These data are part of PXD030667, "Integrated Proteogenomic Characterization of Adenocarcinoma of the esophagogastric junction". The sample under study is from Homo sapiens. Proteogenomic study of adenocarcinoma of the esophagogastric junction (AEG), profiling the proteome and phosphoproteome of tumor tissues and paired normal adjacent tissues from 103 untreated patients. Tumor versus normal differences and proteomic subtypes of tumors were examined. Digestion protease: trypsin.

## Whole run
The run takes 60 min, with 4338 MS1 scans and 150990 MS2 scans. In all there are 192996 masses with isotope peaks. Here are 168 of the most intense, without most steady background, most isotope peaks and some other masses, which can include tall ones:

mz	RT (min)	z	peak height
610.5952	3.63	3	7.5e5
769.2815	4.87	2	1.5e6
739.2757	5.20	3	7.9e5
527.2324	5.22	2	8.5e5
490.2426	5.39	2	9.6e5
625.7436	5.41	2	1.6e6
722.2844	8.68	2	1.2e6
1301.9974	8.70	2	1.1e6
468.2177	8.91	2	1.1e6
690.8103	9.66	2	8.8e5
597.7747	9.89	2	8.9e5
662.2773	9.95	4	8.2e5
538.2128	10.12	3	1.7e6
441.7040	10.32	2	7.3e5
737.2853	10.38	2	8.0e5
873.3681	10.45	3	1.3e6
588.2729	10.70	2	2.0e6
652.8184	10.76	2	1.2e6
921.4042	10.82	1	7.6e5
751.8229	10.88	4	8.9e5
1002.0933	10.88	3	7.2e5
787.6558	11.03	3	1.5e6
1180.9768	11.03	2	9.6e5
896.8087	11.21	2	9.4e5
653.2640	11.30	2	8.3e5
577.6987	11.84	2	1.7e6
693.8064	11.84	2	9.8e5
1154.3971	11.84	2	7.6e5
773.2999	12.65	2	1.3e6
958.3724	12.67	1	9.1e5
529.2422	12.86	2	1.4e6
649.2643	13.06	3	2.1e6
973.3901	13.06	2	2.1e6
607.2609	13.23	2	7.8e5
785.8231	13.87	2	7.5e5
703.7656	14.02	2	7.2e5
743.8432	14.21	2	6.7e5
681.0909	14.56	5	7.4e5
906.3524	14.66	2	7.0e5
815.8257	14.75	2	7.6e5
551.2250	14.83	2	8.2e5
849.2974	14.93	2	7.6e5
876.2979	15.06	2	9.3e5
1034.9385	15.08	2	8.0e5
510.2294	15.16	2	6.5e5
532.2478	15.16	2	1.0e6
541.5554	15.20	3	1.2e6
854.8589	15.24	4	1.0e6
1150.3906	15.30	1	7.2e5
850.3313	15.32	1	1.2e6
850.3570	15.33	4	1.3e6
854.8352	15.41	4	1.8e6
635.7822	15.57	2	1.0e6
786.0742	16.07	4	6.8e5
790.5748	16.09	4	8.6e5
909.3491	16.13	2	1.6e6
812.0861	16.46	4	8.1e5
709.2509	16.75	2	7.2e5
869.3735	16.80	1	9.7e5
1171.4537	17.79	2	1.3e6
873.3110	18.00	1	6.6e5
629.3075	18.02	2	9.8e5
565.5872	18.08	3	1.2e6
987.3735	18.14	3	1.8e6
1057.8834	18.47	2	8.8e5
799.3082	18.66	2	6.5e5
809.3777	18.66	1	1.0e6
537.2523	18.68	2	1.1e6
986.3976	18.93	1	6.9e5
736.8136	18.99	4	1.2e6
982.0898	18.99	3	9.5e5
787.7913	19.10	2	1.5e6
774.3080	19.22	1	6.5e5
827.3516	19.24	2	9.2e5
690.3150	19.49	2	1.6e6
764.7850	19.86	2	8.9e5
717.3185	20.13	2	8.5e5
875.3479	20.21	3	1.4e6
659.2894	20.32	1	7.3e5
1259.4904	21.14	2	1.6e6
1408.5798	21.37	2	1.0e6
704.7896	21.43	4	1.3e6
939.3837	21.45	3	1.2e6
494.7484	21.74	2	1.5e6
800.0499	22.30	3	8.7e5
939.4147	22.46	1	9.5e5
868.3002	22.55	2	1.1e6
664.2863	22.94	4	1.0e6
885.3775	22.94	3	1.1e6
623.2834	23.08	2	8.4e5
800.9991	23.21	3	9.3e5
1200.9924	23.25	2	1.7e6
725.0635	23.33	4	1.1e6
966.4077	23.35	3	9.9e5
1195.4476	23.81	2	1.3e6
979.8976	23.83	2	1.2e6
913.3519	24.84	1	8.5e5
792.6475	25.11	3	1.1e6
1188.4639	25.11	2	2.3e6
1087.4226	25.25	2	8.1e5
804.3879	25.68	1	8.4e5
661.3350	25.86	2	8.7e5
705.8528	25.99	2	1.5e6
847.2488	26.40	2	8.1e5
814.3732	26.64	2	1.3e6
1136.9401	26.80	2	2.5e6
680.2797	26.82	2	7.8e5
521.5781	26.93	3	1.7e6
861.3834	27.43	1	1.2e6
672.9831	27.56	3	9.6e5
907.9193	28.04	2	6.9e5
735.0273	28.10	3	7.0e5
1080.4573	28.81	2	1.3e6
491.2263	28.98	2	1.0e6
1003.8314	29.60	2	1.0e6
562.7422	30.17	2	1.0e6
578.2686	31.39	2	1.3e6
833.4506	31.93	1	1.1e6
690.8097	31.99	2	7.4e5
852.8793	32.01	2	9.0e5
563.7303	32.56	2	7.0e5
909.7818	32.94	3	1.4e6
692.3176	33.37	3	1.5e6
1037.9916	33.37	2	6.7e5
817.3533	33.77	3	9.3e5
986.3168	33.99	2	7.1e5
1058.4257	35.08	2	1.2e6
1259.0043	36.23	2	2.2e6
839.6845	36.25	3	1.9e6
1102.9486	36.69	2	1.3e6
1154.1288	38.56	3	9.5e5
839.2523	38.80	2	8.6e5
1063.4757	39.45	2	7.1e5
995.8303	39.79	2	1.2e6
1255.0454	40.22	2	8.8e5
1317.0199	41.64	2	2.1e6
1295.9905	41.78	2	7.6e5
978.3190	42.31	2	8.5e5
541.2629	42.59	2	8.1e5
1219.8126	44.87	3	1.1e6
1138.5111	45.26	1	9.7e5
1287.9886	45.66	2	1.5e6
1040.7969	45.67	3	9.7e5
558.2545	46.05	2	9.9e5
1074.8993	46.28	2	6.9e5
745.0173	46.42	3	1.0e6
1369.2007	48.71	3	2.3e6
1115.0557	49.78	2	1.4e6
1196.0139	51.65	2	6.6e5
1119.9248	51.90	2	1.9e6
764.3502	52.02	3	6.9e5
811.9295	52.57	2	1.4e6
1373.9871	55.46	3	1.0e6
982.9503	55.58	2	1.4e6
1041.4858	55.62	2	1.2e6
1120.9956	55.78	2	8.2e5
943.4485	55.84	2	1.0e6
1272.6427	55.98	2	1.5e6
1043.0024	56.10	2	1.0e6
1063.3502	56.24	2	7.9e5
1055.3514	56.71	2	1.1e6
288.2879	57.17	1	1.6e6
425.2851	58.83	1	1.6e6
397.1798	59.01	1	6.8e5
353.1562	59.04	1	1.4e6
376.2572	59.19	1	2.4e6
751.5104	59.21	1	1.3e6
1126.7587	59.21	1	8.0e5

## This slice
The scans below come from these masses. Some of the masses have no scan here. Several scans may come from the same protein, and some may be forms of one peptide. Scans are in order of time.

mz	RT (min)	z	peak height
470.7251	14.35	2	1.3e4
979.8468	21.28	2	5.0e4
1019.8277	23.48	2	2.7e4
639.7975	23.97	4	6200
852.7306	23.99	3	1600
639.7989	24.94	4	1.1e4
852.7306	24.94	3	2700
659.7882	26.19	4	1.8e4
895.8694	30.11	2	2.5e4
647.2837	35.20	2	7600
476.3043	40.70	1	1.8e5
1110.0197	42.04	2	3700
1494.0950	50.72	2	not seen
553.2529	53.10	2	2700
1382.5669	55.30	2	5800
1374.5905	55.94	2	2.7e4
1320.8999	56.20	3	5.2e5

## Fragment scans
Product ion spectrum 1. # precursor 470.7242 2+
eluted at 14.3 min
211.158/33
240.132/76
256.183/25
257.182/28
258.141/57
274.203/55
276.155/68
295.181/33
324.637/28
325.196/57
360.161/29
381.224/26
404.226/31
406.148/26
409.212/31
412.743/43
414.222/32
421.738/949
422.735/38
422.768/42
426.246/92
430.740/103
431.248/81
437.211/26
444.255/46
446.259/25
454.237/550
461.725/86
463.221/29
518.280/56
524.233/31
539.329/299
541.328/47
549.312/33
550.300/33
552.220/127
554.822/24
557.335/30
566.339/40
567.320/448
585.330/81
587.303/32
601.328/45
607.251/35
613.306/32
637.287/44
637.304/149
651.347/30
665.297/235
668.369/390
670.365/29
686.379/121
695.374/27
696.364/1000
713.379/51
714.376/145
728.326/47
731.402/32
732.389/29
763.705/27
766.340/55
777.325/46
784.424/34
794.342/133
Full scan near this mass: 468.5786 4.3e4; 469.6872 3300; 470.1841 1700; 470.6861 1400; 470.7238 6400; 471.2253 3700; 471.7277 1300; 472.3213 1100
Assigned peaks: -
Assignment: no peptide assigned

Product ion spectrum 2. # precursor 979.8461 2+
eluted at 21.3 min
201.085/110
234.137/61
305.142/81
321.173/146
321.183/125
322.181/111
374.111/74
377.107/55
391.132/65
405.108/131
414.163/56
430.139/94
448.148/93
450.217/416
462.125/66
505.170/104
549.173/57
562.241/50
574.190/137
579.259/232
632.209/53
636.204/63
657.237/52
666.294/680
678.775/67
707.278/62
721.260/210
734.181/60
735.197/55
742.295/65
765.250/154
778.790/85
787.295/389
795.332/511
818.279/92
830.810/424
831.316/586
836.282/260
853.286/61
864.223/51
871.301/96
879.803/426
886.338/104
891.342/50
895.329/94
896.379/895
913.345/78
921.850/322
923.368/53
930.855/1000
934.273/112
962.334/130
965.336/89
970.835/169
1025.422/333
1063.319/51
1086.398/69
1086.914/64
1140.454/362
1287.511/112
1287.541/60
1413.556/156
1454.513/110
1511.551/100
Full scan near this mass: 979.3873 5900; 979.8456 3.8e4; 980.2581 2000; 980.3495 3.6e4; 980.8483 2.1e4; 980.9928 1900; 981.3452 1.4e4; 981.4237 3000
Assigned peaks:
- 201.085: b2
- 321.173: y3
- 430.139: b4-H2O
- 448.148: b4
- 450.217: y4
- 505.170: b5
- 562.241: y5-NH3
- 574.190: b6-H3PO4
- 579.259: y5
- 666.294: y6
- 678.775: y12-H3PO4²⁺
- 707.278: y13-H3PO4²⁺
- 721.260: b7-H3PO4
- 787.295: y14-H3PO4²⁺
- 795.332: y7
- 830.810: y15-H3PO4²⁺
- 831.316: y15-H3PO4²⁺ iso1
- 836.282: y14²⁺
- 871.301: y15-NH3²⁺
- 879.803: y15²⁺
- 895.329: y16-H3PO4²⁺
- 896.379: y8
- 930.855: prec-H3PO4²⁺
- 934.273: b8
- 965.336: b9-H3PO4
- 970.835: prec-H2O²⁺
- 1025.422: y9
- 1063.319: b9
- 1140.454: y10
- 1287.511: y11
- 1413.556: y13-H3PO4
- 1454.513: y12
- 1511.551: y13
Assignment: AESC(cam)GS(ph)FDETESEESSK, almost certain
Source protein: Sorting nexin-24 (SNX24, Q9Y343)

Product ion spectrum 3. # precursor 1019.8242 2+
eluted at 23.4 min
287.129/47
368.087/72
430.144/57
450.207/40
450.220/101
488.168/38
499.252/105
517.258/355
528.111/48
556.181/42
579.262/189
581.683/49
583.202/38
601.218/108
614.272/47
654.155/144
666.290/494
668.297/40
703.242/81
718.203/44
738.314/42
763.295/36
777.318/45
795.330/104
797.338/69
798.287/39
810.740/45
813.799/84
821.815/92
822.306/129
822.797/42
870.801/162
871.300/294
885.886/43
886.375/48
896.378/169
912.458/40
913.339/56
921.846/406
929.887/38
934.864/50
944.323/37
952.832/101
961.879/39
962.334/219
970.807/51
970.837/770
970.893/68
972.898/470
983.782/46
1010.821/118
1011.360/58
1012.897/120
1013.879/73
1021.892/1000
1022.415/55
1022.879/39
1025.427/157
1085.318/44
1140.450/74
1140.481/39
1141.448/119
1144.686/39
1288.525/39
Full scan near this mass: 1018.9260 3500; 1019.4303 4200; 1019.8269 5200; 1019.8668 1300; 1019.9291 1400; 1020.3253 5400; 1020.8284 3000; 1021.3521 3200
Relative to scan 2, the neutral mass is about 79.96 Da heavier. The peaks in common include that scan's y4, y5, y6, y7, y8, y9 and y10. Moved by the same mass: scan 2's b4 to 528.111.
Assigned peaks:
- 368.087: b3
- 430.144: b4-H3PO4
- 450.220: y4
- 528.111: b4
- 579.262: y5
- 654.155: b6-H3PO4
- 666.290: y6
- 777.318: y7-H2O
- 795.330: y7
- 870.801: y15-H3PO4²⁺
- 871.300: y15-H3PO4²⁺ iso1
- 896.378: y8
- 970.837: prec-H3PO4²⁺
- 1010.821: prec-H2O²⁺
- 1025.427: y9
- 1140.450: y10
Assignment: AES(ph)C(cam)GS(ph)FDETESEESSK, almost certain
Source protein: Sorting nexin-24 (SNX24, Q9Y343)

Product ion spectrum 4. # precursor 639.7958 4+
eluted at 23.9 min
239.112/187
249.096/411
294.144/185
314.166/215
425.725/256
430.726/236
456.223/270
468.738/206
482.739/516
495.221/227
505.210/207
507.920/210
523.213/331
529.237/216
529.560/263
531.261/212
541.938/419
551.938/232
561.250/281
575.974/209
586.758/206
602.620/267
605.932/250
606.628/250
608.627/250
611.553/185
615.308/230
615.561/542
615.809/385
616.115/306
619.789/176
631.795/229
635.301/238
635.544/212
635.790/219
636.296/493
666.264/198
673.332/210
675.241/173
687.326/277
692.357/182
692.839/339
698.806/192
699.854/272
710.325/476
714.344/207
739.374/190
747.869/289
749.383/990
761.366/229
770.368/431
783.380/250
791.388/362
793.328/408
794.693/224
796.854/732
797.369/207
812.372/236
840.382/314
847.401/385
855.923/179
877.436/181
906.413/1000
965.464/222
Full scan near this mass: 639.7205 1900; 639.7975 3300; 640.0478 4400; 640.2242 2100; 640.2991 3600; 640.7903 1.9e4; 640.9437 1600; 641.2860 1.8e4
Assigned peaks:
- 249.096: b2
- 482.739: b8²⁺
- 495.221: a4
- 505.210: b4-H2O
- 507.920: b13³⁺
- 523.213: b4
- 531.261: b9²⁺
- 586.758: y9²⁺
- 615.308: prec-H3PO4⁴⁺
- 615.561: prec-H3PO4⁴⁺ iso1
- 615.809: b11-NH3²⁺
- 635.301: prec-H2O⁴⁺
- 635.544: prec-NH3⁴⁺
- 635.790: prec-NH3⁴⁺ iso1
- 636.296: b5
- 692.839: b12²⁺
- 698.806: y11²⁺
- 747.869: y13-H3PO4²⁺
- 749.383: b6
- 761.366: b13²⁺
- 791.388: y14-H3PO4²⁺
- 794.693: b20³⁺
- 796.854: y13²⁺
- 840.382: y14²⁺
- 877.436: b7
- 906.413: y7
Assignment: (pyro)-QHHHLLQSPVSHHEPES(ph)PQLR, almost certain
Source protein: Brefeldin A-inhibited guanine nucleotide-exchange protein 1 (ARFGEF1, Q9Y6D6)

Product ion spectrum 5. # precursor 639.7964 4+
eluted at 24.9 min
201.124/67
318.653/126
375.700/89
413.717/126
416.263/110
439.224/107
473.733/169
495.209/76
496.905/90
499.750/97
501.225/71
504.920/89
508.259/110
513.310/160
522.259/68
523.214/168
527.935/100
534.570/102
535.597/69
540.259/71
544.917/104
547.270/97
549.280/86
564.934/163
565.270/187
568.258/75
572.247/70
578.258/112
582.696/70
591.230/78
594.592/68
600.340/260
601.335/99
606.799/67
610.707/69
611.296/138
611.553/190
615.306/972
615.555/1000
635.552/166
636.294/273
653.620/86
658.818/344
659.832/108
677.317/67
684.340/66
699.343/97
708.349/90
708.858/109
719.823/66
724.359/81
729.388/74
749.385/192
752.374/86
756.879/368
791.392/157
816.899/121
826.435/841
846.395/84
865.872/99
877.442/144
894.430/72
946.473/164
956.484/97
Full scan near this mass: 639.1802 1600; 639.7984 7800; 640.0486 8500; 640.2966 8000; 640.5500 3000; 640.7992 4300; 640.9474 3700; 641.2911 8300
The same precursor as scan 4. A modification may sit on another residue here, which would move the fragments between the two sites. Shared peaks include scan 4's b4, b5, b6 and b7.
Assigned peaks:
- 318.653: b5²⁺
- 413.717: y7²⁺
- 416.263: y3
- 439.224: b7²⁺
- 473.733: b8-H3PO4²⁺
- 504.920: y13³⁺
- 513.310: y4
- 522.259: b9-H3PO4²⁺
- 523.214: b4
- 534.570: b13³⁺
- 600.340: y5
- 606.799: y10-NH3²⁺
- 615.306: y10²⁺
- 635.552: prec-NH3⁴⁺
- 636.294: b5
- 658.818: y11²⁺
- 699.343: y12-H2O²⁺
- 708.349: y12²⁺
- 724.359: y18³⁺
- 729.388: y6
- 749.385: b6
- 752.374: b13-H3PO4²⁺
- 756.879: y13²⁺
- 791.392: y14-H3PO4²⁺
- 816.899: b14-H3PO4²⁺
- 826.435: y7
- 865.872: b14²⁺
- 877.442: b7
- 946.473: b8-H3PO4
Assignment: (pyro)-QHHHLLQS(ph)PVSHHEPESPQLR, almost certain
Source protein: Brefeldin A-inhibited guanine nucleotide-exchange protein 1 (ARFGEF1, Q9Y6D6)

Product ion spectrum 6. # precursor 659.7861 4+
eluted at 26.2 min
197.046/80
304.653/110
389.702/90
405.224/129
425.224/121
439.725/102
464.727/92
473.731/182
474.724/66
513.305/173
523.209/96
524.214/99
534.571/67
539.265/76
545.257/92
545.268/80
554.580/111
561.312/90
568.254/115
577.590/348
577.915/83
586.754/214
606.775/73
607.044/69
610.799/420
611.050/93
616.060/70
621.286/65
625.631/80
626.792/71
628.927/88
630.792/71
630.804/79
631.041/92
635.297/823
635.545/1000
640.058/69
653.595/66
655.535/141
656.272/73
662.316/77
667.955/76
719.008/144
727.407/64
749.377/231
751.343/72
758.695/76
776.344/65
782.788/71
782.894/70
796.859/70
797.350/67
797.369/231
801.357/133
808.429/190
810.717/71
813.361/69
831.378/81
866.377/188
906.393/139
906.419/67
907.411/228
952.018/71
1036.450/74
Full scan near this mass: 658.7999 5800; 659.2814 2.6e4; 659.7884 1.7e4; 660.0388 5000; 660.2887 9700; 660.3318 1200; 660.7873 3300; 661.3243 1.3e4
Against scan 5, the neutral mass is about 79.96 Da heavier. The peaks in common include that scan's b4, b6, b13³⁺ and y4. Shifted by that mass, divided by the ion's charge: scan 5's y13²⁺ to 796.859.
Assigned peaks:
- 473.731: b8-H3PO4²⁺
- 513.305: y4
- 523.209: b4
- 534.571: b13³⁺
- 577.590: b14³⁺
- 586.754: y9²⁺
- 635.297: prec-H3PO4⁴⁺
- 635.545: prec-H3PO4⁴⁺ iso1
- 655.535: prec-NH3⁴⁺
- 749.377: b6
- 796.859: y13²⁺
- 801.357: b13²⁺
- 808.429: y7-H3PO4
- 831.378: y14-H3PO4²⁺
- 906.419: y7
Assignment: (pyro)-QHHHLLQS(ph)PVSHHEPES(ph)PQLR, highly likely
Source protein: Brefeldin A-inhibited guanine nucleotide-exchange protein 1 (ARFGEF1, Q9Y6D6)

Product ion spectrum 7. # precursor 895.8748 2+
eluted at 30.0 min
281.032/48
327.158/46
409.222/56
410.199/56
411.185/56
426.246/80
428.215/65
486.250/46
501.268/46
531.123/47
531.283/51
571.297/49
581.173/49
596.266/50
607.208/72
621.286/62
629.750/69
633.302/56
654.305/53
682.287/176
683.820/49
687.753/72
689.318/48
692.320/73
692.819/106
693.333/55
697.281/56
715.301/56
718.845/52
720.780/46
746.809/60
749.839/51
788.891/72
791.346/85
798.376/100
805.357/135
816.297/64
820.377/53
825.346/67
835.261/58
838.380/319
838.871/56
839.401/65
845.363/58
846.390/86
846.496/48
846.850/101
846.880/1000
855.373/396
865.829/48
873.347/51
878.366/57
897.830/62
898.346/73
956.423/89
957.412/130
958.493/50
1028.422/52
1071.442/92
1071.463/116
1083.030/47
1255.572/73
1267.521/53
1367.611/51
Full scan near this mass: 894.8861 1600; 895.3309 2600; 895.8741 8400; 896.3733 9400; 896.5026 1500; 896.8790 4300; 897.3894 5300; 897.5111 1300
Assigned peaks:
- 409.222: y4-NH3
- 426.246: y4
- 428.215: QALD internal
- 607.208: b5
- 654.305: PEQALD internal
- 692.320: y13²⁺
- 692.819: y13²⁺ iso1
- 805.357: y15²⁺
- 838.380: b8-H3PO4
- 846.880: prec-H3PO4²⁺
- 855.373: y8
- 956.423: y9
- 1071.463: y10
- 1255.572: y12
- 1267.521: b12-H3PO4
Assignment: T(ph)PEQALDTPGDC(cam)PPGR, almost certain
Source protein: Endosomal/lysosomal proton channel TMEM175 (TMEM175, Q9BSA9)

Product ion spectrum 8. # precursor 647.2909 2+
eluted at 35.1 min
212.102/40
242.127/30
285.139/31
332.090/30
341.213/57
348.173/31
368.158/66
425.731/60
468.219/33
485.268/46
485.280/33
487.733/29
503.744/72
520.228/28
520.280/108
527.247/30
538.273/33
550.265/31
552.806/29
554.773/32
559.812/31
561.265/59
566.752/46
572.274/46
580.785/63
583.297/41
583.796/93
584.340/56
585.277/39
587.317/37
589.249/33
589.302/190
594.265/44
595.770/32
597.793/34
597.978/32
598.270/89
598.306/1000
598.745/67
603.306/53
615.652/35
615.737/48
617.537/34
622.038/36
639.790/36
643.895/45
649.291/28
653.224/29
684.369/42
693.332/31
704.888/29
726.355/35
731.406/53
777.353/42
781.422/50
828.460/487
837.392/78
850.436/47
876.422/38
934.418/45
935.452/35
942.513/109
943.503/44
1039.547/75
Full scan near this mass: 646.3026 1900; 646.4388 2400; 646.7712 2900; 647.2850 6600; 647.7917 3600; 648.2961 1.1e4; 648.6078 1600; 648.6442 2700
Assigned peaks:
- 212.102: PN internal
- 341.213: y3
- 368.158: b4-H3PO4
- 485.268: y5
- 520.280: y10²⁺
- 584.340: y6
- 598.306: prec-H3PO4²⁺
- 731.406: y7
- 828.460: y8
- 942.513: y9
- 1039.547: y10
Assignment: SS(ph)PNPFVGSPPK, about even / S(ph)SPNPFVGSPPK, less likely
The doubt is over which residue is modified.
Source protein: Disabled homolog 2 (DAB2, P98082)

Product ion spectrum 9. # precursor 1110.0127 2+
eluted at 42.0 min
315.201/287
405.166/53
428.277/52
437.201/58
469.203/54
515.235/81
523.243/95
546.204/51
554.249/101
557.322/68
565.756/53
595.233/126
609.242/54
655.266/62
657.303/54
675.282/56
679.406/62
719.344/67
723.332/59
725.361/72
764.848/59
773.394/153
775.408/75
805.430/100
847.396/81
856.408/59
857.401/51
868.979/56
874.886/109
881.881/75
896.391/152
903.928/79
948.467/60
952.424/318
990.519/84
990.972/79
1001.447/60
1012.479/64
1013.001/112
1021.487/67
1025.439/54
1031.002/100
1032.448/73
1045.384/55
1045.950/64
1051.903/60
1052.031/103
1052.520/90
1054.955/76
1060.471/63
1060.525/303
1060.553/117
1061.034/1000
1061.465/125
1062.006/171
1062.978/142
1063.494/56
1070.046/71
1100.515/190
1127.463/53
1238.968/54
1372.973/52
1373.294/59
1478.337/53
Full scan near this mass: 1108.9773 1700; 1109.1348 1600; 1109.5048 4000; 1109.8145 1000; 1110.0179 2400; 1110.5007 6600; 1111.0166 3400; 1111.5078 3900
Assigned peaks: -
Assignment: no reliable match

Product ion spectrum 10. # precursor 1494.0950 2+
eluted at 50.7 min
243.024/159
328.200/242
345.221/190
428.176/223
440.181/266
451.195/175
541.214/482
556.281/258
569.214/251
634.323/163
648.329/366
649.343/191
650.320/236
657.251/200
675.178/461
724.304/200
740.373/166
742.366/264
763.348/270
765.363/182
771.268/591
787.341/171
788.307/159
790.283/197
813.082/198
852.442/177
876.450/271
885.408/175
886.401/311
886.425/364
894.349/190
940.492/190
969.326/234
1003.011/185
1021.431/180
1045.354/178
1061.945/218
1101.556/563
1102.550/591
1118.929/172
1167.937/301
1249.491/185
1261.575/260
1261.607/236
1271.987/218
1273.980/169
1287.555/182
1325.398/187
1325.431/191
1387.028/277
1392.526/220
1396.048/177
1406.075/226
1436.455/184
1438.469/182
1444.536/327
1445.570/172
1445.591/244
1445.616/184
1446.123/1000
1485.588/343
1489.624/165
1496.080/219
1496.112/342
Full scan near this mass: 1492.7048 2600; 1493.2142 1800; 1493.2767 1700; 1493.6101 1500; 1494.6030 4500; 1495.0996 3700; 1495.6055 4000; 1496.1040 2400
Assigned peaks: -
Assignment: unassigned

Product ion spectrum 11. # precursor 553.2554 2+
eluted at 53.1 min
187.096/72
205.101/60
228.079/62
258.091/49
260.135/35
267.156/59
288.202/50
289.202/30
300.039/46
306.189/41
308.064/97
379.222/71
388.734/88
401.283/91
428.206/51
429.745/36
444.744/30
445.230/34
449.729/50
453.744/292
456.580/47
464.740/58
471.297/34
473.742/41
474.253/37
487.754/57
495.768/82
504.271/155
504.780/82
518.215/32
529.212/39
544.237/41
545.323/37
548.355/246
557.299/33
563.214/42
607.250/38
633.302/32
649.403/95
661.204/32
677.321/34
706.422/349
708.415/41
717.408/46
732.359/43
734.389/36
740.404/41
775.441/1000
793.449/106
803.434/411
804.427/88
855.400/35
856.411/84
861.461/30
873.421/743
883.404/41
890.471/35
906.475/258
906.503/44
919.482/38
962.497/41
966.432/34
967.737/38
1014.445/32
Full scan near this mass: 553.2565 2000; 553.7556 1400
Assigned peaks:
- 205.101: a2
- 288.202: y2
- 401.283: y3
- 428.206: y7-H2O²⁺
- 453.744: y8-H3PO4²⁺
- 504.271: prec-H3PO4²⁺
- 548.355: y4
- 607.250: b6-H3PO4
- 649.403: y5
- 706.422: y6
- 775.441: y7-H3PO4
- 873.421: y7
Assignment: TMS(ph)GTFLLR, almost certain
Source protein: Signal transducer and activator of transcription 2 (STAT2, P52630)

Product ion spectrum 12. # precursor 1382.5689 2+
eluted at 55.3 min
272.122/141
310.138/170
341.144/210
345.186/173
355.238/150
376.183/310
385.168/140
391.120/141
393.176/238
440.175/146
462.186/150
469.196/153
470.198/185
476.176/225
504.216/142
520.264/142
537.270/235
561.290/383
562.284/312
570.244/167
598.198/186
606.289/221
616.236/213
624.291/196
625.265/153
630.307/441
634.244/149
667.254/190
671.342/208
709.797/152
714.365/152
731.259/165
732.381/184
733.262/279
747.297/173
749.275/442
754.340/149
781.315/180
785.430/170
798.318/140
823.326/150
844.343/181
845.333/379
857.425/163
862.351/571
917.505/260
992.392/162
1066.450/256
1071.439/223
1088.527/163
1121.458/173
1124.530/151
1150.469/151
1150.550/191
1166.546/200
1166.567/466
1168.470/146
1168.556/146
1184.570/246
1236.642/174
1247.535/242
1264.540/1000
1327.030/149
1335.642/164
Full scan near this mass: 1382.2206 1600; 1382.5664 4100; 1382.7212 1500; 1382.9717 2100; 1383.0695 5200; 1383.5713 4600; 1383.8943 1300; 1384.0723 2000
Assigned peaks:
- 272.122: GVD internal
- 310.138: PPD internal
- 341.144: b4-H2O
- 376.183: DLF internal
- 469.196: b5-H2O
- 561.290: y5
- 616.236: b6-H2O
- 630.307: y6-H3PO4
- 634.244: b6
- 731.259: b7-H2O
- 749.275: b7
- 844.343: b8-H2O
- 845.333: b8-NH3
- 857.425: y8-H3PO4
- 862.351: b8
- 992.392: b9-NH3
- 1066.450: b10
- 1150.469: y10-NH3
- 1166.567: y11-H3PO4
- 1247.535: y11-NH3
- 1264.540: y11
Assignment: SGVDQM(ox)DLFGDMSTPPDLNS(ph)PTESK, highly likely
Source protein: Disabled homolog 2 (DAB2, P98082)

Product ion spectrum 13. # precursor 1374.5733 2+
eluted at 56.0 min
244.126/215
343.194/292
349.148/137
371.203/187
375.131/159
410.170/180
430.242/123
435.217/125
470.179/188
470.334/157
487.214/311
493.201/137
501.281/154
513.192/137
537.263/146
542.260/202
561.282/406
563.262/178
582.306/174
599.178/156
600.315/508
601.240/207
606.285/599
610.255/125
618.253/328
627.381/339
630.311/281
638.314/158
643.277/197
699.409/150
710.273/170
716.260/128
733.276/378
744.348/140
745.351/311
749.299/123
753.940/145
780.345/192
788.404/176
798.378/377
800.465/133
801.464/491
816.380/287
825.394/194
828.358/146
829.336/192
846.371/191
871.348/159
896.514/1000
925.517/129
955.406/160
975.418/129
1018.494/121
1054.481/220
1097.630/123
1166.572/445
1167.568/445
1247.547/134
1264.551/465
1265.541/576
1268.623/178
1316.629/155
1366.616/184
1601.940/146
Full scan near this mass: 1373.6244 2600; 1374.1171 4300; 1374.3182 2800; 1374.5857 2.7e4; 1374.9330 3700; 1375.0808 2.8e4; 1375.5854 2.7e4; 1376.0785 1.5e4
Compared with scan 12, this peptide measures about 15.99 Da lighter. The peaks in common include that scan's y5 and y11. Shifted by that mass: that scan's b6 to 618.253, b7 to 733.276, b8 to 846.371.
Assigned peaks:
- 244.126: b3
- 375.131: DQM internal
- 470.179: b5-NH3
- 487.214: b5
- 537.263: PPDLN internal
- 561.282: y5
- 601.240: b6-NH3
- 618.253: b6
- 630.311: y6-H3PO4
- 710.273: y6-H2O
- 716.260: b7-NH3
- 733.276: b7
- 744.348: y7-H3PO4
- 828.358: b8-H2O
- 829.336: b8-NH3
- 846.371: b8
- 955.406: y8
- 975.418: b9-H2O
- 1166.572: y11-H3PO4
- 1167.568: y11-H3PO4 iso1
- 1264.551: y11
Assignment: SGVDQMDLFGDMSTPPDLNS(ph)PTESK, highly likely
Source protein: Disabled homolog 2 (DAB2, P98082)

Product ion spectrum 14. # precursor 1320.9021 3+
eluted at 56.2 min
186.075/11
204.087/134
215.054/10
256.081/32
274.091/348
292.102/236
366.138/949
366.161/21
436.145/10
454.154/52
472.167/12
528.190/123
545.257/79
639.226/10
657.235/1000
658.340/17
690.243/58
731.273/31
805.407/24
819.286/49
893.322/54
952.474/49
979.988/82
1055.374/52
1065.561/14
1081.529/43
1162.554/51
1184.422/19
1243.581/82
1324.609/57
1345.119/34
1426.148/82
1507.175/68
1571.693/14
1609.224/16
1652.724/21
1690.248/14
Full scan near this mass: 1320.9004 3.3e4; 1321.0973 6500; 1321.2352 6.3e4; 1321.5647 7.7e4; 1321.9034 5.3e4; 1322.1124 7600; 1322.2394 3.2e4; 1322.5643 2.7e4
Assigned peaks: -
Assignment: unidentified

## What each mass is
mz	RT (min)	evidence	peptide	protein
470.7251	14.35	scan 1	unknown	-
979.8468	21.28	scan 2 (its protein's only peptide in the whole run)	AESC(cam)GS(ph)FDETESEESSK	SNX24 (rests on one peptide)
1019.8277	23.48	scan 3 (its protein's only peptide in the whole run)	AES(ph)C(cam)GS(ph)FDETESEESSK	SNX24 (rests on one peptide)
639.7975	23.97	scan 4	(pyro)-QHHHLLQSPVSHHEPES(ph)PQLR	ARFGEF1
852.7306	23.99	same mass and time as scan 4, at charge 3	(pyro)-QHHHLLQSPVSHHEPES(ph)PQLR	ARFGEF1
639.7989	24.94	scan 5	(pyro)-QHHHLLQS(ph)PVSHHEPESPQLR	ARFGEF1
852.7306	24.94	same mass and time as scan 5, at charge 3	(pyro)-QHHHLLQS(ph)PVSHHEPESPQLR	ARFGEF1
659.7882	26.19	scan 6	(pyro)-QHHHLLQS(ph)PVSHHEPES(ph)PQLR	ARFGEF1
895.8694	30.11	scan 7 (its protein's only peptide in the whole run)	T(ph)PEQALDTPGDC(cam)PPGR	TMEM175 (rests on one peptide)
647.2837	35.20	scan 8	SS(ph)PNPFVGSPPK (site uncertain)	DAB2
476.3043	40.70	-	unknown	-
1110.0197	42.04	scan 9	unknown	-
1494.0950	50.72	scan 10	unknown	-
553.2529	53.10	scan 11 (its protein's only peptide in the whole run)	TMS(ph)GTFLLR	STAT2 (rests on one peptide)
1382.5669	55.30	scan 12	SGVDQM(ox)DLFGDMSTPPDLNS(ph)PTESK	DAB2
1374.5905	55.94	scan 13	SGVDQMDLFGDMSTPPDLNS(ph)PTESK	DAB2
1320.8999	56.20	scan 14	unknown	-

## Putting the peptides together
- Scans 8, 12 and 13: 2 peptides of Disabled homolog 2 (DAB2, P98082). These scans cover residues 208-232 and 393-404 of its 770 residues.